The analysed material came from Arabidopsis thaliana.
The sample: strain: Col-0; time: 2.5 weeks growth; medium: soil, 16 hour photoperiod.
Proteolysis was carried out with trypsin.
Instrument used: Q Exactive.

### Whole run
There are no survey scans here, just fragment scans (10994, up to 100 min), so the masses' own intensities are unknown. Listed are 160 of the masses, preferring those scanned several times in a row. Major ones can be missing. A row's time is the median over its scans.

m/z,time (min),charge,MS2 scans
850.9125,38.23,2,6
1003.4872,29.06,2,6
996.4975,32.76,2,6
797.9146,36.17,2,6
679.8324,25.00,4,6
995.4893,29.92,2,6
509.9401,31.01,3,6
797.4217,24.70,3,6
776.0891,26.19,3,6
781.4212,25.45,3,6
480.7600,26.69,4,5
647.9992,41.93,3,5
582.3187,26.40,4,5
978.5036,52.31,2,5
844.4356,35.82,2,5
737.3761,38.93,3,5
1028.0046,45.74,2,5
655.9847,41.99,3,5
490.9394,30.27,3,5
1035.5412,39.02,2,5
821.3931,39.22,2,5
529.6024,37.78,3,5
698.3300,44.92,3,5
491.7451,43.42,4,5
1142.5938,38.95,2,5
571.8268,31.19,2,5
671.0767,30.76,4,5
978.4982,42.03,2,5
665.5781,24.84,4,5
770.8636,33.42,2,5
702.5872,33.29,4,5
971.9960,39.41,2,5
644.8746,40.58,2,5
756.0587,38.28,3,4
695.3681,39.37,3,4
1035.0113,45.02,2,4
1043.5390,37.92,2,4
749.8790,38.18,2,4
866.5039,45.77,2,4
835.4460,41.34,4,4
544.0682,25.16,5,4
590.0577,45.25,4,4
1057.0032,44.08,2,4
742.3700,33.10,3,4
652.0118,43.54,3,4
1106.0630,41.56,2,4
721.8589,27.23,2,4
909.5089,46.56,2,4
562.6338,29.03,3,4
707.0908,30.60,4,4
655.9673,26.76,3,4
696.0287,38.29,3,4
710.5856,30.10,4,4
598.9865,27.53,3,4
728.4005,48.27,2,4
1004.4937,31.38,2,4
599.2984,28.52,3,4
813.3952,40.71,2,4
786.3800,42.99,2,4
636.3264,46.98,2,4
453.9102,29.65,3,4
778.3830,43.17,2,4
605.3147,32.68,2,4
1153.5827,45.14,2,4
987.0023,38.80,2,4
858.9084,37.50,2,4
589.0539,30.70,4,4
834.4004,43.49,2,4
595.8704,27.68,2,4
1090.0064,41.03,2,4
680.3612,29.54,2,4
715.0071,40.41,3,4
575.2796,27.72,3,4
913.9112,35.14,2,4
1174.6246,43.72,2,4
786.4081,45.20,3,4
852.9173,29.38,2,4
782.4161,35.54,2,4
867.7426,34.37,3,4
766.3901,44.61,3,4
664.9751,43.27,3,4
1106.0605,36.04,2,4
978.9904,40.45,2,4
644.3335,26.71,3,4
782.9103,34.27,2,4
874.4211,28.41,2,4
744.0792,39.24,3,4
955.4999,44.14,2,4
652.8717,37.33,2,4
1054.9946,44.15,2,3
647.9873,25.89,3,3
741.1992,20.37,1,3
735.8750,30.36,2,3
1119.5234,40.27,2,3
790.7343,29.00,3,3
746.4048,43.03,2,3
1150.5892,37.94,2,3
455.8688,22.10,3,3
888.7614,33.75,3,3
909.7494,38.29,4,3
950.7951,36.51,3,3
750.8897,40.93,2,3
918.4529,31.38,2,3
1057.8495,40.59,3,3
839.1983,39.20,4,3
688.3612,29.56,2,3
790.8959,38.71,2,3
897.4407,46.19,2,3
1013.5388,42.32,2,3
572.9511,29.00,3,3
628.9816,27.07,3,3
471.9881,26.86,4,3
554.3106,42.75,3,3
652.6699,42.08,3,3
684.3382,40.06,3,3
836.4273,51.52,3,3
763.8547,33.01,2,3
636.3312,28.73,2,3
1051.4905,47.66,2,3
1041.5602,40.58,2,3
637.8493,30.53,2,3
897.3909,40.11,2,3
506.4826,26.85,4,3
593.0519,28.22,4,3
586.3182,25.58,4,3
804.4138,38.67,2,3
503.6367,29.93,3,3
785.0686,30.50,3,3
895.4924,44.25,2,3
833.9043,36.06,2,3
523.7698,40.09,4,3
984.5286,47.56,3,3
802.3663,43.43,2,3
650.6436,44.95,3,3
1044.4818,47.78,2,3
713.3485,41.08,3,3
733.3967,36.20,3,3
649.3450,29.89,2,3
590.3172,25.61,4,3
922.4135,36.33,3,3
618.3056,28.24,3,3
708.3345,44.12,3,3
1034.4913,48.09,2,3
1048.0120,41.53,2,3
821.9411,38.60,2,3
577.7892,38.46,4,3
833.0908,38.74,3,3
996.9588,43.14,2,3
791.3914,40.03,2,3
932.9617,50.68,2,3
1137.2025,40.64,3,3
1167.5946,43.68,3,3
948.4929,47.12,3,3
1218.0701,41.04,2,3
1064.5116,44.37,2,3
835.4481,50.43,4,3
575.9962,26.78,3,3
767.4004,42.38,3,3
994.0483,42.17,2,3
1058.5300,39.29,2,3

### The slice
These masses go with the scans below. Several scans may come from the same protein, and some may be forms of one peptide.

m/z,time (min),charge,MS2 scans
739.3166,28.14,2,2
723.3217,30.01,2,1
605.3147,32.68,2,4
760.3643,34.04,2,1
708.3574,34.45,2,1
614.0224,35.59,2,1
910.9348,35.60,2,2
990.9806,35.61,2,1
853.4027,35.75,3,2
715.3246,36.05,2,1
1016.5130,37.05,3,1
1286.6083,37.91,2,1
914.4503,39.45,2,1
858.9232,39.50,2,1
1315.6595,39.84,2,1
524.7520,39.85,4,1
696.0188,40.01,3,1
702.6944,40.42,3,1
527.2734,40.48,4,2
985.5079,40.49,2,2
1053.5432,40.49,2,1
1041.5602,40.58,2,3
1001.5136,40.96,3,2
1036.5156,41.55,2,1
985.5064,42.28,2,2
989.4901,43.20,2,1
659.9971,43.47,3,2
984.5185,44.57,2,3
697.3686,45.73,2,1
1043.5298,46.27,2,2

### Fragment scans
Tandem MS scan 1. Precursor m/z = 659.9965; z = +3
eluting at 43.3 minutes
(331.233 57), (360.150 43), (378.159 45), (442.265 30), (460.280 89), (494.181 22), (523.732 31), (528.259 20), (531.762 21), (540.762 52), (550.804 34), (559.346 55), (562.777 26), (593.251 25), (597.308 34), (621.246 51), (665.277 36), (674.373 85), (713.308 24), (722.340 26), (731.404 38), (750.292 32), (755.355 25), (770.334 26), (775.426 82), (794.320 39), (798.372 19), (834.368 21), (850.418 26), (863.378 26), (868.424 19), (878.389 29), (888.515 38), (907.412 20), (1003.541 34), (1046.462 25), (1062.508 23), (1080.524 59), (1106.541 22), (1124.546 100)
Ions assigned: 331.233 is y3+ +LAK | 460.280 is y4+ +E | 559.346 is y5+ +V | 674.373 is y6+ +D | 775.426 is y7+ +T | 888.515 is y8+ +L | 1003.541 is y9+ +D | 550.804 is y10++ +P | 878.389 is b7+ | 442.265 is y4-H2O+
First choice: FETLSYLPDLTDVELAK and an aluminium ion in place of three protons (+23.958 Da), position not fixed by the fragments (prob. 90%)
Source protein: Ribulose bisphosphate carboxylase small subunit 1B, chloroplastic (RBCS-1B, P10796)

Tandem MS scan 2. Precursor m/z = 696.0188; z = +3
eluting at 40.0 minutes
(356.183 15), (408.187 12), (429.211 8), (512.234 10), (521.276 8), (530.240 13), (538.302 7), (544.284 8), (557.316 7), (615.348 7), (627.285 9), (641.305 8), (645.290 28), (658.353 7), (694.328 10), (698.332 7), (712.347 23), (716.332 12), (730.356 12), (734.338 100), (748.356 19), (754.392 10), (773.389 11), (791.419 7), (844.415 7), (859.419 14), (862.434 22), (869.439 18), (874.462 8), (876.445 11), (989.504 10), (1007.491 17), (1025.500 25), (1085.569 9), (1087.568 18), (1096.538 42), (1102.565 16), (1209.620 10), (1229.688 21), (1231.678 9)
Ions assigned: 734.338 is y7+ | 862.434 is y8+ +K | 1025.500 is y9+ +Y | 1096.538 is y10+ +A | 1209.620 is y11+ +I | 530.240 is b4+ | 730.356 is b6+ +IS | 716.332 is y7-H2O+ | 844.415 is y8-H2O+ | 1007.491 is y9-H2O+ | 512.234 is b4-H2O+ | 712.347 is b6-H2O+ | 859.419 is b7-H2O+ | 645.290 is PPSFTD internal
First choice: QVQC(+71.04)ISFIAYKPPSFTDA (prob. 35%); or other (prob. 65%)
Source protein: Ribulose bisphosphate carboxylase small subunit 1B, chloroplastic (RBCS-1B, P10796), if the peptide is right

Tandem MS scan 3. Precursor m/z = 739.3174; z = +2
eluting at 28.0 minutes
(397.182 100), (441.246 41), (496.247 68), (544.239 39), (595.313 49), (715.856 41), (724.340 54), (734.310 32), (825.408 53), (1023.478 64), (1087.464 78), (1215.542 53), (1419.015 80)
Ions assigned: 397.182 is y3+ +M(+31.99)SK | 496.247 is y4+ +V | 595.313 is y5+ +V | 724.340 is y6+ +E | 825.408 is y7+ +T | 1087.464 is y9+ +DM(+15.99) | 544.239 is y9++ | 1215.542 is y11+ +GA | 1023.478 is y9-CH4SO+
First choice: FDGADM(+15.99)TEVVM(+31.99)SK (prob. 85%); or other (prob. 15%)
Source protein: Thylakoid lumenal 17.4 kDa protein, chloroplastic (TL17, P81760)

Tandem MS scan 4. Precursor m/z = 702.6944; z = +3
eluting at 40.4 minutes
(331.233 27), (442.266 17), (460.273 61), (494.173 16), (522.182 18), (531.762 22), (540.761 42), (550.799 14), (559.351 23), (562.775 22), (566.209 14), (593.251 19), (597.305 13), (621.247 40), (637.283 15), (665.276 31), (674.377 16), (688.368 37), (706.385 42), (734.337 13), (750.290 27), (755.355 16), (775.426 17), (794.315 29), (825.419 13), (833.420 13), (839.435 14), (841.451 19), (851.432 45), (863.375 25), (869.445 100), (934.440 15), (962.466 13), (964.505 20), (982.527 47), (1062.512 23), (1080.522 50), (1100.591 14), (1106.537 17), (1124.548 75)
Ions assigned: none
First choice: unassigned

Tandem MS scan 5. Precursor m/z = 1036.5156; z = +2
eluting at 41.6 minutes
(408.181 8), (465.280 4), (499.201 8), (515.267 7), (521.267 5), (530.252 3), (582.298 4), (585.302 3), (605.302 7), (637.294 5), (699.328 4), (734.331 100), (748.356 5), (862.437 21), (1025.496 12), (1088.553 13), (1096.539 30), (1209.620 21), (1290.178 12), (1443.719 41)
Ions assigned: 637.294 is y6+ | 734.331 is y7+ +P | 862.437 is y8+ +K | 1025.496 is y9+ +Y | 1096.539 is y10+ +A | 1209.620 is y11+ +I | 605.302 is y11++ | 1443.719 is y13+ +SF | 499.201 is b4-NH3+
First choice: QVQC(+57.02)ISFIAYKPPSFTDA (prob. 90%)
Source protein: Ribulose bisphosphate carboxylase small subunit 1B, chloroplastic (RBCS-1B, P10796)

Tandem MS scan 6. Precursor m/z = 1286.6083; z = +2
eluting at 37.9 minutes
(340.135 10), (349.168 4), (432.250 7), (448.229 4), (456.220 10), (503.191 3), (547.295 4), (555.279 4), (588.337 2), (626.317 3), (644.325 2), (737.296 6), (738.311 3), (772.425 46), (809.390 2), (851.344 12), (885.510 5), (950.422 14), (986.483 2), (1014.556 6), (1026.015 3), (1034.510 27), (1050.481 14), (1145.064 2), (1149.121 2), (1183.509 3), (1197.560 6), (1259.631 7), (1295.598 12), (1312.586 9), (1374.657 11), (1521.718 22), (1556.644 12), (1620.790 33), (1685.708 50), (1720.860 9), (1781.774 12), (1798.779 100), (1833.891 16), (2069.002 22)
Ions assigned: none
First choice: none found

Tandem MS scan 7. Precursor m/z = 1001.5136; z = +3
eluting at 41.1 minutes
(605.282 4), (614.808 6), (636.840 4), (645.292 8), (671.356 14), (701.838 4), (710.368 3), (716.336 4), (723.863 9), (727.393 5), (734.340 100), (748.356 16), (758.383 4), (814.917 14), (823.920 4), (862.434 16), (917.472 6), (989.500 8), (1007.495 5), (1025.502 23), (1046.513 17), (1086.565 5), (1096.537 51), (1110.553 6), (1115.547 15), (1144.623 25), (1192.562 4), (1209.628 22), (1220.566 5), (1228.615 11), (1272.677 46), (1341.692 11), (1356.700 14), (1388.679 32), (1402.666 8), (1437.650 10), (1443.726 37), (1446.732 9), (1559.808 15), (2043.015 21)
Ions assigned: 734.340 is y7+ | 862.434 is y8+ +K | 1025.502 is y9+ +Y | 1096.537 is y10+ +A | 1209.628 is y11+ +I | 1356.700 is y12+ +F | 1443.726 is y13+ +S | 1388.679 is y24++ | 1144.623 is b10+ | 1272.677 is b11+ +Q | 636.840 is b11++ | 1446.732 is b12+ +C(+71.04) | 723.863 is b12++ | 1559.808 is b13+ +I | 823.920 is b14++ +S | 716.336 is y7-H2O+ | 1007.495 is y9-H2O+ | 814.917 is b14-H2O++ | 645.292 is PPSFTD internal
First choice: IIGFDNTRQVQC(+71.04)ISFIAYKPPSFTDA (prob. 40%); or other (prob. 60%)
Source protein: Ribulose bisphosphate carboxylase small subunit 1B, chloroplastic (RBCS-1B, P10796), if the peptide is right

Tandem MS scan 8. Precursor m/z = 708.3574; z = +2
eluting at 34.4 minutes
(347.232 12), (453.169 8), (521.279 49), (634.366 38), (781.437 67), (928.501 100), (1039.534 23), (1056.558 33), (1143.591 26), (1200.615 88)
Ions assigned: 521.279 is y4+ | 634.366 is y5+ +I | 781.437 is y6+ +F | 928.501 is y7+ +F | 1056.558 is y8+ +Q | 1143.591 is y9+ +S | 1200.615 is y10+ +G | 1039.534 is y8-NH3+
First choice: TNGSQFFIC(+57.02)TIK (prob. 99%)
Source protein: Photosynthetic NDH subunit of lumenal location 5, chloroplastic (PNSL5, Q9ASS6)

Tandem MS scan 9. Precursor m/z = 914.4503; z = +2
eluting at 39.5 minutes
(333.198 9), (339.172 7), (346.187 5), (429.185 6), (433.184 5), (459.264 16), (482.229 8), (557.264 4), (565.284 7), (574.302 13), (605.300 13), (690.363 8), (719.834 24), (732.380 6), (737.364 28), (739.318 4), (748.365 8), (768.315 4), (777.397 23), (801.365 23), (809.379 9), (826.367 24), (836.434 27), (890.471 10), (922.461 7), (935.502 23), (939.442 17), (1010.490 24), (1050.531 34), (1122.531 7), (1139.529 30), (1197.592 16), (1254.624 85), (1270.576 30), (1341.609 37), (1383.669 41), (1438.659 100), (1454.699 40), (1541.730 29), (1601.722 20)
Ions assigned: 482.229 is y4+ | 826.367 is y7+ +SQE | 939.442 is y8+ +L | 1010.490 is y9+ +A | 1139.529 is y10+ +E | 1270.576 is y11+ +M | 1341.609 is y12+ +A | 1438.659 is y13+ +P | 719.834 is y13++ | 1601.722 is y14+ +Y | 801.365 is y14++ | 429.185 is PAME internal
First choice: LIYPAMEALSQEYGDK (prob. 99%)
Source protein: Thioredoxin X, chloroplastic (ATHX, Q8LD49)

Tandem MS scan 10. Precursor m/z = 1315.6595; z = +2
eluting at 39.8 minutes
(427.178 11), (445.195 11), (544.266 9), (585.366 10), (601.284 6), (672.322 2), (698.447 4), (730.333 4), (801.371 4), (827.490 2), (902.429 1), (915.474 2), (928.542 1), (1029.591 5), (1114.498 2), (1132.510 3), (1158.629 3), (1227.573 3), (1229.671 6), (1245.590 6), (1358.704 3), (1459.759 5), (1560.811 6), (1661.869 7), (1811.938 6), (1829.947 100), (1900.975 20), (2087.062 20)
Ions assigned: 585.366 is y5+ | 698.447 is y6+ +L | 827.490 is y7+ +E | 928.542 is y8+ +T | 1029.591 is y9+ +T | 1158.629 is y10+ +E | 1229.671 is y11+ +A | 1358.704 is y12+ +E | 1459.759 is y13+ +T | 1560.811 is y14+ +T | 1661.869 is y15+ +T | 1829.947 is y17+ +PA | 915.474 is y17++ | 1900.975 is y18+ +A | 2087.062 is y20+ +GE | 445.195 is b4+ | 544.266 is b5+ +V | 601.284 is b6+ +G | 730.333 is b7+ +E | 801.371 is b8+ +A | 1811.938 is y17-H2O+ | 427.178 is b4-H2O+
First choice: (+42.01)-ATTEVGEAPATTTEAETTELPEIVK (prob. 85%); or other (prob. 15%)
Source protein: Protein CURVATURE THYLAKOID 1B, chloroplastic (CURT1B, Q8LCA1)

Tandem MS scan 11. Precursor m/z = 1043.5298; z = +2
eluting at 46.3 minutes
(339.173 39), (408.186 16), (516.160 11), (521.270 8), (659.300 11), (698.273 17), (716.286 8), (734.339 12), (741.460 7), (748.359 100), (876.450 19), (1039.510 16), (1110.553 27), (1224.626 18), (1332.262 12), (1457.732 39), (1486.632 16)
Ions assigned: none
First choice: unknown

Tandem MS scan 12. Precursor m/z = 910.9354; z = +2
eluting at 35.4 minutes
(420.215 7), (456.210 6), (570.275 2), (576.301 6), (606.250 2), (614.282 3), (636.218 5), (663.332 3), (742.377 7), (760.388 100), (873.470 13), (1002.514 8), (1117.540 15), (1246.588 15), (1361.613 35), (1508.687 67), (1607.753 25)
Ions assigned: 420.215 is y4+ | 576.301 is y6+ +GV | 663.332 is y7+ +S | 760.388 is y8+ +P | 873.470 is y9+ +I | 1002.514 is y10+ +E | 1117.540 is y11+ +D | 1246.588 is y12+ +E | 1361.613 is y13+ +D | 1508.687 is y14+ +F | 1607.753 is y15+ +V | 742.377 is y8-H2O+ | 456.210 is PSGVD internal
First choice: NVVFDEDEIPSGVDASK (prob. 99%)
Source protein: Plastocyanin minor isoform, chloroplastic (PETE, P11490)

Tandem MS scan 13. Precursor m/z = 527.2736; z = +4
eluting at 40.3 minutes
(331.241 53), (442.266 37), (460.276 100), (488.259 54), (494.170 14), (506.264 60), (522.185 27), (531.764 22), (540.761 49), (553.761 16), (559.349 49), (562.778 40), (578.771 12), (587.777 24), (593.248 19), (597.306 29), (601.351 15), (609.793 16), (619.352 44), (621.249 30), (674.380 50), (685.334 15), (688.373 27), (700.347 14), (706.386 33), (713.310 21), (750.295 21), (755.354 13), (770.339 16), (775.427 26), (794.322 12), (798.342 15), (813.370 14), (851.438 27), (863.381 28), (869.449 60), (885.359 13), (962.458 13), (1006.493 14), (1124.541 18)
Compared with scan 1, the neutral mass is about 128.10 Da heavier. Recurring here: that scan's y3+, y4+, y5+, y6+ and y7+.
Ions assigned: 331.241 is y3+ +LAK | 460.276 is y4+ +E | 559.349 is y5+ +V | 674.380 is y6+ +D | 775.427 is y7+ +T | 1124.541 is y10+ +PD(+23.96)L | 562.778 is y10++ | 851.438 is y15++ | 506.264 is b4+ | 619.352 is b5+ +L | 706.386 is b6+ +S | 869.449 is b7+ +Y | 609.793 is b10++ +LPD(+23.96) | 442.266 is y4-H2O+ | 488.259 is b4-H2O+ | 688.373 is b6-H2O+
First choice: KFETLSYLPDLTDVELAK and an aluminium ion in place of three protons (+23.958 Da), position not fixed by the fragments (prob. 90%)
Source protein: Ribulose bisphosphate carboxylase small subunit 1B, chloroplastic (RBCS-1B, P10796)

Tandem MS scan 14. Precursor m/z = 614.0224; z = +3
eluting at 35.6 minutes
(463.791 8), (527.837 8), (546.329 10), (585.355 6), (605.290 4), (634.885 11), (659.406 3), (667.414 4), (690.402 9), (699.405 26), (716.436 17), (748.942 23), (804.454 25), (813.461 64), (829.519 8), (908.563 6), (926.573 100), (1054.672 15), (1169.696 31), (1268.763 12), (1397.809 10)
Ions assigned: 546.329 is y5+ | 659.406 is y6+ +L | 716.436 is y7+ +G | 829.519 is y8+ +L | 926.573 is y9+ +P | 463.791 is y9++ | 1054.672 is y10+ +K | 527.837 is y10++ | 1169.696 is y11+ +D | 585.355 is y11++ | 1268.763 is y12+ +V | 634.885 is y12++ | 1397.809 is y13+ +E | 699.405 is y13++ | 748.942 is y14++ +V | 813.461 is y15++ +E | 908.563 is y9-H2O+ | 690.402 is y13-H2O++ | 804.454 is y15-H2O++
First choice: TIEVEVDKPLGLTLGQK (prob. 99%)
Source protein: Rubredoxin family protein (AN1_LOCUS22495, A0A5S9Y595)

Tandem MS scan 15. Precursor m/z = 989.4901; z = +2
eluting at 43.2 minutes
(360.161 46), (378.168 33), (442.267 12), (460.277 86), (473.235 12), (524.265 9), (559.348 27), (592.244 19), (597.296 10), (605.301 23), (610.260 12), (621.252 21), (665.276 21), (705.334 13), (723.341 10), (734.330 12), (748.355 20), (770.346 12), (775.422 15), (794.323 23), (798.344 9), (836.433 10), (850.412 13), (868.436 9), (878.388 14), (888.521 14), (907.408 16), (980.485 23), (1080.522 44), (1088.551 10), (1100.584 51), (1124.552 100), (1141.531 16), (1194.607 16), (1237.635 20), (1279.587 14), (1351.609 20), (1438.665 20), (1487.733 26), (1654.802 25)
The same neutral mass as scan 1, in a different charge state and at about the same time. A modification may sit on another residue here, which would move the fragments between the two sites. The peaks in common include scan 1's y4+, y5+, y7+ and y8+.
Ions assigned: 460.277 is y4+ | 559.348 is y5+ +V | 775.422 is y7+ +TD | 888.521 is y8+ +L | 1124.552 is y10+ +PD(+23.96) | 1237.635 is y11+ +L | 1487.733 is y13+ +SY | 378.168 is b3+ +FET | 442.267 is y4-H2O+ | 360.161 is b3-H2O+ | 473.235 is b4-H2O+ | 723.341 is b6-H2O+ | 836.433 is b7-H2O+ | 980.485 is p-H2O++ | 665.276 is PD(+23.96)LTDV internal
First choice: FETLSYLPDLTDVELAK with an aluminium ion in place of three protons (+23.958 Da); the site is not settled (prob. 90%)
Source protein: Ribulose bisphosphate carboxylase small subunit 1B, chloroplastic (RBCS-1B, P10796)

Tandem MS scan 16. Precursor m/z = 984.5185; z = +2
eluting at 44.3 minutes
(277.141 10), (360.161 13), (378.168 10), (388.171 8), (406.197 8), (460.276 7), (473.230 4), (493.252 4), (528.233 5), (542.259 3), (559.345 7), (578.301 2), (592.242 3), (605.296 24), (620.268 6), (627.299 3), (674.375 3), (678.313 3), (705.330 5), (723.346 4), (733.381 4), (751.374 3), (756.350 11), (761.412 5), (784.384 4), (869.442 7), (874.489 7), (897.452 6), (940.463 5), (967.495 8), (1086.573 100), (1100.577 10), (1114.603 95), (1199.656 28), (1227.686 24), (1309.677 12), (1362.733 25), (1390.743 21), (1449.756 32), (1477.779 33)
Ions assigned: none
First choice: unknown

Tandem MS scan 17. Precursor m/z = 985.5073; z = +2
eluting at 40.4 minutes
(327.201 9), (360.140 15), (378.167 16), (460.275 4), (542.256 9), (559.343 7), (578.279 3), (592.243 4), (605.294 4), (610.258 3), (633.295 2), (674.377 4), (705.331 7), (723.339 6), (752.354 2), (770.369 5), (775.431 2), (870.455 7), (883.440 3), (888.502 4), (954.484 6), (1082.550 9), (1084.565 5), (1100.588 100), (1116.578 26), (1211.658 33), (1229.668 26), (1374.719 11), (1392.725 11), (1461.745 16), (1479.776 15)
Relative to scan 15, the neutral mass is about 7.97 Da lighter. Recurring here: scan 15's b3+, y4+, y5+, y7+ and y8+. Shifted by that mass: scan 15's y10+ to 1116.578, y11+ to 1229.668, y13+ to 1479.776.
Ions assigned: 460.275 is y4+ | 559.343 is y5+ +V | 674.377 is y6+ +D | 775.431 is y7+ +T | 888.502 is y8+ +L | 1116.578 is y10+ +P(+15.99)D | 1229.668 is y11+ +L | 1392.725 is y12+ +Y | 1479.776 is y13+ +S | 378.167 is b3+ +FET | 578.279 is b5+ +LS | 1211.658 is y11-H2O+ | 1374.719 is y12-H2O+ | 1461.745 is y13-H2O+ | 723.339 is b6-H2O+
First choice: FETLSYLP(+15.99)DLTDVELAK (prob. 65%); or other (prob. 35%)
Source protein: Ribulose bisphosphate carboxylase small subunit 1B, chloroplastic (RBCS-1B, P10796), if the peptide is right

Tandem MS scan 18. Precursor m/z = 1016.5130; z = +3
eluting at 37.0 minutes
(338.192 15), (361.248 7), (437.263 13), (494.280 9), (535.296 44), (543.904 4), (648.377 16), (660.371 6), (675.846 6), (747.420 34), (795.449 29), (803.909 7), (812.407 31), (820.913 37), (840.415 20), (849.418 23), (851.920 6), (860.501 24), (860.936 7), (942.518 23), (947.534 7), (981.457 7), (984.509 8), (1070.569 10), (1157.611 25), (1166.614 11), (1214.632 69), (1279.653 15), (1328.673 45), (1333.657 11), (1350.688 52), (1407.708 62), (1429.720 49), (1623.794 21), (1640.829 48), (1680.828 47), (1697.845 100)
Ions assigned: 361.248 is y3+ +TIK | 535.296 is y4+ +C(+71.04) | 648.377 is y5+ +I | 795.449 is y6+ +F | 942.518 is y7+ +F | 1070.569 is y8+ +Q | 1157.611 is y9+ +S | 1214.632 is y10+ +G | 1328.673 is y11+ +N | 1429.720 is y12+ +T | 1640.829 is y14+ +PN | 820.913 is y14++ | 1697.845 is y15+ +G | 849.418 is y15++ | 494.280 is b5+ | 747.420 is b8+ +PGV | 860.501 is b9+ +L | 947.534 is b10+ +S | 1279.653 is b13+ +M(+15.99)AN | 1350.688 is b14+ +A | 675.846 is b14++ | 1407.708 is b15+ +G | 1623.794 is y14-NH3+ | 812.407 is y14-NH3++ | 1680.828 is y15-NH3+ | 840.415 is y15-H2O++ | 1333.657 is b14-NH3+ | 851.920 is b18-NH3++
First choice: LSHVGPGVLSM(+15.99)ANAGPNTNGSQFFIC(+71.04)TIK (prob. 85%); or other (prob. 15%)
Source protein: Photosynthetic NDH subunit of lumenal location 5, chloroplastic (PNSL5, Q9ASS6)

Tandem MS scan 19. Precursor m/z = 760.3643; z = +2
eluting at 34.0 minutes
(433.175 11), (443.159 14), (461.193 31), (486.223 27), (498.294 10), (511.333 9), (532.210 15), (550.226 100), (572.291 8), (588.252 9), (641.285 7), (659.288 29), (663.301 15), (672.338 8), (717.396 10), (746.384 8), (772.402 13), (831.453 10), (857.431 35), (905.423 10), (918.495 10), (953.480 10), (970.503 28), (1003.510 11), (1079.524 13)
Ions assigned: 550.226 is y5+ | 663.301 is y6+ +L | 498.294 is b5+ | 672.338 is b6+ +C(+71.04) | 857.431 is b8+ +GQ | 970.503 is b9+ +L | 486.223 is y5-CH4SO+ | 532.210 is y5-H2O+ | 953.480 is b9-NH3+
First choice: VVIADC(+71.04)GQLPM(+15.99)SEA (prob. 35%); or other (prob. 65%)
Source protein: Photosynthetic NDH subunit of lumenal location 5, chloroplastic (PNSL5, Q9ASS6), if the peptide is right

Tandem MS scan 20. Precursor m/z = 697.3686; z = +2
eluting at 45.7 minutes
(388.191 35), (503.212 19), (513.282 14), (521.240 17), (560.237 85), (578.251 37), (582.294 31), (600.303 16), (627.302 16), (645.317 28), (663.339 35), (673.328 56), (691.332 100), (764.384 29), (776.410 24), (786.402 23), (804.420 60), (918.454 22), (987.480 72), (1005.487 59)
Ions assigned: 578.251 is b5+ | 691.332 is b6+ +L | 804.420 is b7+ +L | 918.454 is b8+ +N | 1005.487 is b9+ +S | 388.191 is b3-H2O+ | 503.212 is b4-H2O+ | 560.237 is b5-H2O+ | 673.328 is b6-H2O+ | 786.402 is b7-H2O+ | 987.480 is b9-H2O+ | 663.339 is a6+
First choice: EYIDGLLNSISVA (prob. 90%)
Source protein: Thioredoxin X, chloroplastic (ATHX, Q8LD49)

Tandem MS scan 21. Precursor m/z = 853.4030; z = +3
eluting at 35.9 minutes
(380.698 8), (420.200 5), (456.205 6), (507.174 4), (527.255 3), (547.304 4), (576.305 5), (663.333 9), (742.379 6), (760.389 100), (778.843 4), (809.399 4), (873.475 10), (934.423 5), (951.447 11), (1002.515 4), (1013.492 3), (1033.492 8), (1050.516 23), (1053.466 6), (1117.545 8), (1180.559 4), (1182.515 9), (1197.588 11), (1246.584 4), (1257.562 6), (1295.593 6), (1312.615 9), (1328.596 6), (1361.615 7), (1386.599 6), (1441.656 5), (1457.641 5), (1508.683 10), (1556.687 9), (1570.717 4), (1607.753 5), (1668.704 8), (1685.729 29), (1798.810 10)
Compared with scan 12, this peptide measures about 737.33 Da heavier. The peaks in common include that scan's y8+, y9+, y10+, y11+, y12+, y13+, y14+ and y15+.
Ions assigned: 576.305 is y6+ | 663.333 is y7+ +S | 760.389 is y8+ +P | 380.698 is y8++ | 873.475 is y9+ +I | 1002.515 is y10+ +E | 1117.545 is y11+ +D | 1246.584 is y12+ +E | 1361.615 is y13+ +D | 1508.683 is y14+ +F | 1607.753 is y15+ +V | 951.447 is b9+ | 1050.516 is b10+ +V | 1197.588 is b11+ +F | 1312.615 is b12+ +D | 1441.656 is b13+ +E | 1556.687 is b14+ +D | 778.843 is b14++ | 1685.729 is b15+ +E | 1798.810 is b16+ +I | 742.379 is y8-H2O+ | 934.423 is b9-NH3+ | 1033.492 is b10-NH3+ | 1180.559 is b11-NH3+ | 1295.593 is b12-NH3+ | 1668.704 is b15-NH3+ | 507.174 is FDED internal | 547.304 is PHNVV internal
First choice: NNAGFPHNVVFDEDEIPSGVDASK (prob. 90%)
Source protein: Plastocyanin minor isoform, chloroplastic (PETE, P11490)

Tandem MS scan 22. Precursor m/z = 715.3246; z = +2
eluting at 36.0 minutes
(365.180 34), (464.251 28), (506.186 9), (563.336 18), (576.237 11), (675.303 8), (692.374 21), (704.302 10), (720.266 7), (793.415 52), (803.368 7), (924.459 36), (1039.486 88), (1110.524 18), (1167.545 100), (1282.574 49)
Ions assigned: 692.374 is y6+ | 793.415 is y7+ +T | 924.459 is y8+ +M | 1039.486 is y9+ +D | 1110.524 is y10+ +A | 1167.545 is y11+ +G | 1282.574 is y12+ +D | 506.186 is b5+ | 720.266 is b7-H2O+
First choice: FDGADMTEVVMSK (prob. 99%)
Source protein: Thylakoid lumenal 17.4 kDa protein, chloroplastic (TL17, P81760)

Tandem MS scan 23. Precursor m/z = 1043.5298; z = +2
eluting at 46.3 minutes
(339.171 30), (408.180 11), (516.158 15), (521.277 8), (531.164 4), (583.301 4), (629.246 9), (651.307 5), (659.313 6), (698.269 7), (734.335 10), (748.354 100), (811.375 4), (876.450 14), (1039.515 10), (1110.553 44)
Ions assigned: none
First choice: none found

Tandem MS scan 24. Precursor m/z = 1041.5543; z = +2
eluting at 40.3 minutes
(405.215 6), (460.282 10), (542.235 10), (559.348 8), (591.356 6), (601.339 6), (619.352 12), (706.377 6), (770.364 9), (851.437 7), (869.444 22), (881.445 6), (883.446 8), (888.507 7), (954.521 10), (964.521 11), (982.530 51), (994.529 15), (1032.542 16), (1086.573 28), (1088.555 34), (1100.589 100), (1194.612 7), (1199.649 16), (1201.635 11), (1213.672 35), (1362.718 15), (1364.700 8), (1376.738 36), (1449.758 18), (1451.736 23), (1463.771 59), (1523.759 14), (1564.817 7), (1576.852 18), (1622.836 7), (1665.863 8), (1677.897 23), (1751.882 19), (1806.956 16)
Relative to scan 13, this peptide measures about 23.97 Da lighter. The peaks in common include that scan's b5+, b6+, b7+, y4+ and y5+. Shifted by that mass: scan 13's y10+ to 1100.589.
Ions assigned: 460.282 is y4+ | 559.348 is y5+ +V | 888.507 is y8+ +LTD | 1100.589 is y10+ +PD | 1213.672 is y11+ +L | 1376.738 is y12+ +Y | 1463.771 is y13+ +S | 1576.852 is y14+ +L | 1677.897 is y15+ +T | 1806.956 is y16+ +E | 405.215 is b3+ +KFE | 619.352 is b5+ +TL | 706.377 is b6+ +S | 869.444 is b7+ +Y | 982.530 is b8+ +L | 1194.612 is b10+ +PD | 1523.759 is b13+ +LTD | 1622.836 is b14+ +V | 1751.882 is b15+ +E | 601.339 is b5-H2O+ | 851.437 is b7-H2O+ | 964.521 is b8-H2O+ | 591.356 is a5+
First choice: KFETLSYLPDLTDVELAK (prob. 90%)
Source protein: Ribulose bisphosphate carboxylase small subunit 1B, chloroplastic (RBCS-1B, P10796)

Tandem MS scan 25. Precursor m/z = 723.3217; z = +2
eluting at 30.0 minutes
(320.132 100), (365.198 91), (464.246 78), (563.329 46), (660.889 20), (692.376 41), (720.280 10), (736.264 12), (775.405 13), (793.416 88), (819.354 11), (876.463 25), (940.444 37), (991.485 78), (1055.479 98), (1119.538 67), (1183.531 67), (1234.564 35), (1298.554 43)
Relative to scan 22, this peptide measures about 15.99 Da heavier. Shared peaks include that scan's y6+ and y7+. Shifted by that mass: that scan's y8+ to 940.444, y9+ to 1055.479, y11+ to 1183.531, y12+ to 1298.554.
Ions assigned: 464.246 is y4+ | 563.329 is y5+ +V | 692.376 is y6+ +E | 793.416 is y7+ +T | 940.444 is y8+ +M(+15.99) | 1055.479 is y9+ +D | 1183.531 is y11+ +GA | 1298.554 is y12+ +D | 775.405 is y7-H2O+ | 1119.538 is y11-CH4SO+ | 1234.564 is y12-CH4SO+ | 736.264 is b7-H2O+
First choice: FDGADM(+15.99)TEVVMSK (prob. 99%)
Source protein: Thylakoid lumenal 17.4 kDa protein, chloroplastic (TL17, P81760)

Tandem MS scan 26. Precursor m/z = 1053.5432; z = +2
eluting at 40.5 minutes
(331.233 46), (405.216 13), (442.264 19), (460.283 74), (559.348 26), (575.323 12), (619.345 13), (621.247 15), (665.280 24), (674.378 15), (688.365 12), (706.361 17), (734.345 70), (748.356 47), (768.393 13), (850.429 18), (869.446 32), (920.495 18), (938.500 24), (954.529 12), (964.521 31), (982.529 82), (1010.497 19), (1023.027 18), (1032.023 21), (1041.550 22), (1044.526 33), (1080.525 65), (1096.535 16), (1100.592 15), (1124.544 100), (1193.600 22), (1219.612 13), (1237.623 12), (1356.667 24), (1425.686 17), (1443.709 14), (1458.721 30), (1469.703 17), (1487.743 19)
Ions assigned: 331.233 is y3+ +LAK | 460.283 is y4+ +E | 559.348 is y5+ +V | 674.378 is y6+ +D | 1124.544 is y10+ | 1237.623 is y11+ +L | 1487.743 is y13+ +SY | 405.216 is b3+ +KFE | 619.345 is b5+ +TL | 869.446 is b7+ +SY | 982.529 is b8+ +L | 442.264 is y4-H2O+ | 1219.612 is y11-H2O+ | 1469.703 is y13-H2O+ | 688.365 is b6-H2O+ | 964.521 is b8-H2O+ | 954.529 is a8+ | 1044.526 is p-H2O++ | 665.280 is PD(+23.96)LTDV internal
First choice: KFETLSYLPDLTDVELAK with an aluminium ion in place of three protons (+23.958 Da) (unlocalised) (prob. 40%); or other (prob. 60%)
Source protein: Ribulose bisphosphate carboxylase small subunit 1B, chloroplastic (RBCS-1B, P10796), if the peptide is right

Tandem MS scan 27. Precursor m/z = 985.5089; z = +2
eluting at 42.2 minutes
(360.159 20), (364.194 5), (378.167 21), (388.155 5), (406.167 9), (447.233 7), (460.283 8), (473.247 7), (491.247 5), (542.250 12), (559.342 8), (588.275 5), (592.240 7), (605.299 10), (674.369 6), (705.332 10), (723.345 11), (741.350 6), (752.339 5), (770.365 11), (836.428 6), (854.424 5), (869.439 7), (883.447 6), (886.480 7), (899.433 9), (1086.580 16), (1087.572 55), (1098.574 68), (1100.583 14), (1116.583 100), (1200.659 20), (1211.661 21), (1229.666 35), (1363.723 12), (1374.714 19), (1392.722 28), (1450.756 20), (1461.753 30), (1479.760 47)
Compared with scan 15, the neutral mass is about 7.96 Da lighter. Shared peaks include scan 15's b3+, y4+ and y5+. Shifted by that mass: scan 15's y10+ to 1116.583, y11+ to 1229.666, y13+ to 1479.760.
Ions assigned: 460.283 is y4+ | 559.342 is y5+ +V | 674.369 is y6+ +D | 1116.583 is y10+ | 1229.666 is y11+ +L | 1392.722 is y12+ +Y | 1479.760 is y13+ +S | 378.167 is b3+ +FET | 491.247 is b4+ +L | 741.350 is b6+ +SY | 854.424 is b7+ +L | 1098.574 is y10-H2O+ | 1211.661 is y11-H2O+ | 1374.714 is y12-H2O+ | 1461.753 is y13-H2O+ | 360.159 is b3-H2O+ | 473.247 is b4-H2O+ | 723.345 is b6-H2O+ | 836.428 is b7-H2O+
First choice: FETLSYLP(+15.99)DLTDVELAK (prob. 70%); or other (prob. 30%)
Source protein: Ribulose bisphosphate carboxylase small subunit 1B, chloroplastic (RBCS-1B, P10796), if the peptide is right

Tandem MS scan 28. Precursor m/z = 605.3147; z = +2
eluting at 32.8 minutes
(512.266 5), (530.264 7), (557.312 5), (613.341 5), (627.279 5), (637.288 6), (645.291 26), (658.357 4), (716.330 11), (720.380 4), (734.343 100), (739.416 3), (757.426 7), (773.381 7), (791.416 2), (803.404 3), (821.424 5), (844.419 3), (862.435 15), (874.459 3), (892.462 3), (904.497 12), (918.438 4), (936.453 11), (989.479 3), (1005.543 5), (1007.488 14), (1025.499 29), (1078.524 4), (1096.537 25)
Against scan 5, this peptide measures about 862.40 Da lighter. Shared peaks include scan 5's y6+, y7+, y8+, y9+ and y10+.
Ions assigned: 637.288 is y6+ | 734.343 is y7+ +P | 862.435 is y8+ +K | 1025.499 is y9+ +Y | 1096.537 is y10+ +A | 757.426 is b7+ | 904.497 is b8+ +F | 1005.543 is b9+ +T | 716.330 is y7-H2O+ | 844.419 is y8-H2O+ | 1007.488 is y9-H2O+ | 1078.524 is y10-H2O+ | 739.416 is b7-H2O+ | 530.264 is PPSFT internal | 645.291 is PPSFTD internal
First choice: IAYKPPSFTDA (prob. 99%)
Source protein: Ribulose bisphosphate carboxylase small subunit 1B, chloroplastic (RBCS-1B, P10796)

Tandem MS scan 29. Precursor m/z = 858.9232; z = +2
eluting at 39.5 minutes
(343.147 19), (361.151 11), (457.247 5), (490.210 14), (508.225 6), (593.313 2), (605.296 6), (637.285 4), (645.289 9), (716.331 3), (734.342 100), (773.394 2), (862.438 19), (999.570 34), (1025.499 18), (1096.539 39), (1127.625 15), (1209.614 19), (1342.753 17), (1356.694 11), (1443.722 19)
Relative to scan 5, this peptide measures about 355.18 Da lighter. Recurring here: scan 5's y6+, y7+, y8+, y9+, y10+, y11+ and y13+.
Ions assigned: 637.285 is y6+ | 734.342 is y7+ +P | 862.438 is y8+ +K | 1025.499 is y9+ +Y | 1096.539 is y10+ +A | 1209.614 is y11+ +I | 1356.694 is y12+ +F | 1443.722 is y13+ +S | 361.151 is b3+ +C(+57.02)IS | 508.225 is b4+ +F | 716.331 is y7-H2O+ | 343.147 is b3-H2O+ | 490.210 is b4-H2O+ | 645.289 is PPSFTD internal
First choice: C(+57.02)ISFIAYKPPSFTDA (prob. 99%)
Source protein: Ribulose bisphosphate carboxylase small subunit 1B, chloroplastic (RBCS-1B, P10796)

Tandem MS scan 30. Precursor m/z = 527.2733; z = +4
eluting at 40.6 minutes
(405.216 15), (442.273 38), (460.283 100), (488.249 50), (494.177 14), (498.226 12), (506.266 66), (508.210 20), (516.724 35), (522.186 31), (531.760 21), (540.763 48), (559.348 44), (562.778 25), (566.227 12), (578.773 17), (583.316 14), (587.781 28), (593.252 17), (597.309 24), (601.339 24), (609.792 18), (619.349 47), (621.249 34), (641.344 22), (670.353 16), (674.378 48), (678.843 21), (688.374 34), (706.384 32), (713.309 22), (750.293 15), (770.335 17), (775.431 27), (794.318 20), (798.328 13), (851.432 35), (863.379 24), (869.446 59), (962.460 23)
Same precursor as scan 13 and at about the same time. Shared peaks include scan 13's b7+, b10++, y4+, y5+, y6+, y7+, y10++ and y15++.
Ions assigned: 460.283 is y4+ | 559.348 is y5+ +V | 674.378 is y6+ +D | 775.431 is y7+ +T | 562.778 is y10++ +PD(+23.96)L | 851.432 is y15++ | 405.216 is b3+ +KFE | 506.266 is b4+ +T | 619.349 is b5+ +L | 706.384 is b6+ +S | 869.446 is b7+ +Y | 609.792 is b10++ +LPD(+23.96) | 442.273 is y4-H2O+ | 488.249 is b4-H2O+ | 601.339 is b5-H2O+ | 688.374 is b6-H2O+
First choice: KFETLSYLPDLTDVELAK + an aluminium ion in place of three protons (+23.958 Da) (site open) (prob. 90%)
Source protein: Ribulose bisphosphate carboxylase small subunit 1B, chloroplastic (RBCS-1B, P10796)

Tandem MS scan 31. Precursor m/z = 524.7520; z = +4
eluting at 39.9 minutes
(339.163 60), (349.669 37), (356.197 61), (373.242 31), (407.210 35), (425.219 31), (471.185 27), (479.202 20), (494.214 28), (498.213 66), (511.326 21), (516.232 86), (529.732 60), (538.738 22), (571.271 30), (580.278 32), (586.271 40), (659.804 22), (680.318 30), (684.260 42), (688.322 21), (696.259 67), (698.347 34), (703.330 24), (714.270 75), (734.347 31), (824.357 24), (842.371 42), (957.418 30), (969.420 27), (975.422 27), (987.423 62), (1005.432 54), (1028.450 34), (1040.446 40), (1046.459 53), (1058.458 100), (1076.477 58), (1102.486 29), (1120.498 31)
Ions assigned: 1120.498 is y10+ | 734.347 is y13++ +SFI | 356.197 is b3+ +QVQ | 516.232 is b4+ +C(+57.02) | 1102.486 is y10-H2O+ | 339.163 is b3-NH3+ | 498.213 is b4-H2O+
First choice: QVQC(+57.02)ISFIAYKPPSFTDA plus an aluminium ion in place of three protons (+23.958 Da), site not determined (prob. 30%); or other (prob. 70%)
Source protein: Ribulose bisphosphate carboxylase small subunit 1B, chloroplastic (RBCS-1B, P10796), if the peptide is right

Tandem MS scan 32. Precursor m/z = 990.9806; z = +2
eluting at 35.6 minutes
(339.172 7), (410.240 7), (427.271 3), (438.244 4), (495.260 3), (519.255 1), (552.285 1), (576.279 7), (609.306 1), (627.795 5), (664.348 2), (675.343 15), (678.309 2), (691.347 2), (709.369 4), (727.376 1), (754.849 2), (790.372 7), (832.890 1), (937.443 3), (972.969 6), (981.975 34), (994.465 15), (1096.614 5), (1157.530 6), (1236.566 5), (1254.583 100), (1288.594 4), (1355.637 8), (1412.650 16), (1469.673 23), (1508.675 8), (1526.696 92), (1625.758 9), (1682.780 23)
Ions assigned: 519.255 is y4+ | 576.279 is y5+ +G | 675.343 is y6+ +V | 790.372 is y7+ +D | 937.443 is y8+ +F | 994.465 is y9+ +G | 1157.530 is y10+ +Y | 1254.583 is y11+ +P | 627.795 is y11++ | 1355.637 is y12+ +T | 1412.650 is y13+ +G | 1469.673 is y14+ +G | 1526.696 is y15+ +G | 1625.758 is y16+ +V | 1682.780 is y17+ +G | 727.376 is b9+ | 1236.566 is y11-H2O+ | 1508.675 is y15-H2O+ | 754.849 is y15-H2O++ | 832.890 is y17-H2O++ | 339.172 is b4-NH3+ | 495.260 is b6-NH3+ | 552.285 is b7-NH3+ | 609.306 is b8-NH3+ | 709.369 is b9-H2O+ | 1288.594 is b14-H2O+ | 981.975 is p-H2O++
First choice: QGLGVGGGTPYGFDVGQSER (prob. 99%)
Source protein: Peptidyl-prolyl cis-trans isomerase FKBP16-4, chloroplastic (FKBP16-4, Q9SR70)

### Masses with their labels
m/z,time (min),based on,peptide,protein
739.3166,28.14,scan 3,FDGADM(+15.99)TEVVM(+31.99)SK,TL17
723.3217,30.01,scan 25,FDGADM(+15.99)TEVVMSK,TL17
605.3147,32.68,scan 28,IAYKPPSFTDA,RBCS-1B
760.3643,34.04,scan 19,VVIADC(+71.04)GQLPM(+15.99)SEA (only a guess),"PNSL5, if the peptide is right"
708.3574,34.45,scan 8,TNGSQFFIC(+57.02)TIK,PNSL5
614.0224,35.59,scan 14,TIEVEVDKPLGLTLGQK,Rubredoxin family protein (A0A5S9Y595)
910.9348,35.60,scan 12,NVVFDEDEIPSGVDASK,PETE
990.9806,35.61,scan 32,QGLGVGGGTPYGFDVGQSER,FKBP16-4
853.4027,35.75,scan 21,NNAGFPHNVVFDEDEIPSGVDASK,PETE
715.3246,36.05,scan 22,FDGADMTEVVMSK,TL17
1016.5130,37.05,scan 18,LSHVGPGVLSM(+15.99)ANAGPNTNGSQFFIC(+71.04)TIK,PNSL5
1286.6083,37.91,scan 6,unknown,-
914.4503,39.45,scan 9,LIYPAMEALSQEYGDK,ATHX
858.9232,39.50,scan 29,C(+57.02)ISFIAYKPPSFTDA,RBCS-1B
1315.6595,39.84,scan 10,(+42.01)-ATTEVGEAPATTTEAETTELPEIVK,CURT1B
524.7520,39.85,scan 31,"QVQC(+57.02)ISFIAYKPPSFTDA, carrying an aluminium ion in place of three protons (+23.958 Da) at an undetermined site (only a guess)","RBCS-1B, if the peptide is right"
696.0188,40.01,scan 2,QVQC(+71.04)ISFIAYKPPSFTDA (only a guess),"RBCS-1B, if the peptide is right"
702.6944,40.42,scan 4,unknown,-
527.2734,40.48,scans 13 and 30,"KFETLSYLPDLTDVELAK, carrying an aluminium ion in place of three protons (+23.958 Da) at an undetermined site",RBCS-1B
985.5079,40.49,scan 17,FETLSYLP(+15.99)DLTDVELAK (uncertain),"RBCS-1B, if the peptide is right"
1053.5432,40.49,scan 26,"KFETLSYLPDLTDVELAK and an aluminium ion in place of three protons (+23.958 Da), position not fixed by the fragments (only a guess)","RBCS-1B, if the peptide is right"
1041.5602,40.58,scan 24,KFETLSYLPDLTDVELAK,RBCS-1B
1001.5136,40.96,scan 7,IIGFDNTRQVQC(+71.04)ISFIAYKPPSFTDA (only a guess),"RBCS-1B, if the peptide is right"
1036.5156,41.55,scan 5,QVQC(+57.02)ISFIAYKPPSFTDA,RBCS-1B
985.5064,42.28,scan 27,FETLSYLP(+15.99)DLTDVELAK (uncertain),"RBCS-1B, if the peptide is right"
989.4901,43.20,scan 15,FETLSYLPDLTDVELAK with an aluminium ion in place of three protons (+23.958 Da) (unlocalised),RBCS-1B
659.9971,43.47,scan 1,"FETLSYLPDLTDVELAK and an aluminium ion in place of three protons (+23.958 Da), position not fixed by the fragments",RBCS-1B
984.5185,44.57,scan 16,unknown,-
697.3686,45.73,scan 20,EYIDGLLNSISVA,ATHX
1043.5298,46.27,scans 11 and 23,unknown,-

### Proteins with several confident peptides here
- Scans 1, 5, 13, 15, 24, 28, 29 and 30: 5 peptides of Ribulose bisphosphate carboxylase small subunit 1B, chloroplastic (RBCS-1B, P10796). These scans cover residues 66-83 and 164-181 of its 181 residues. Scans 2, 7, 17, 26, 27 and 31 may belong here too.
- Scans 8 and 18: 2 peptides of Photosynthetic NDH subunit of lumenal location 5, chloroplastic (PNSL5, Q9ASS6). These scans cover residues 179-207 of its 259 residues. Scan 19 may belong here too.
- Scans 9 and 20: 2 peptides of Thioredoxin X, chloroplastic (ATHX, Q8LD49). These scans cover residues 104-119 and 170-182 of its 182 residues.
- Scans 12 and 21: 2 peptides of Plastocyanin minor isoform, chloroplastic (PETE, P11490). These scans cover residues 103-126 of its 171 residues.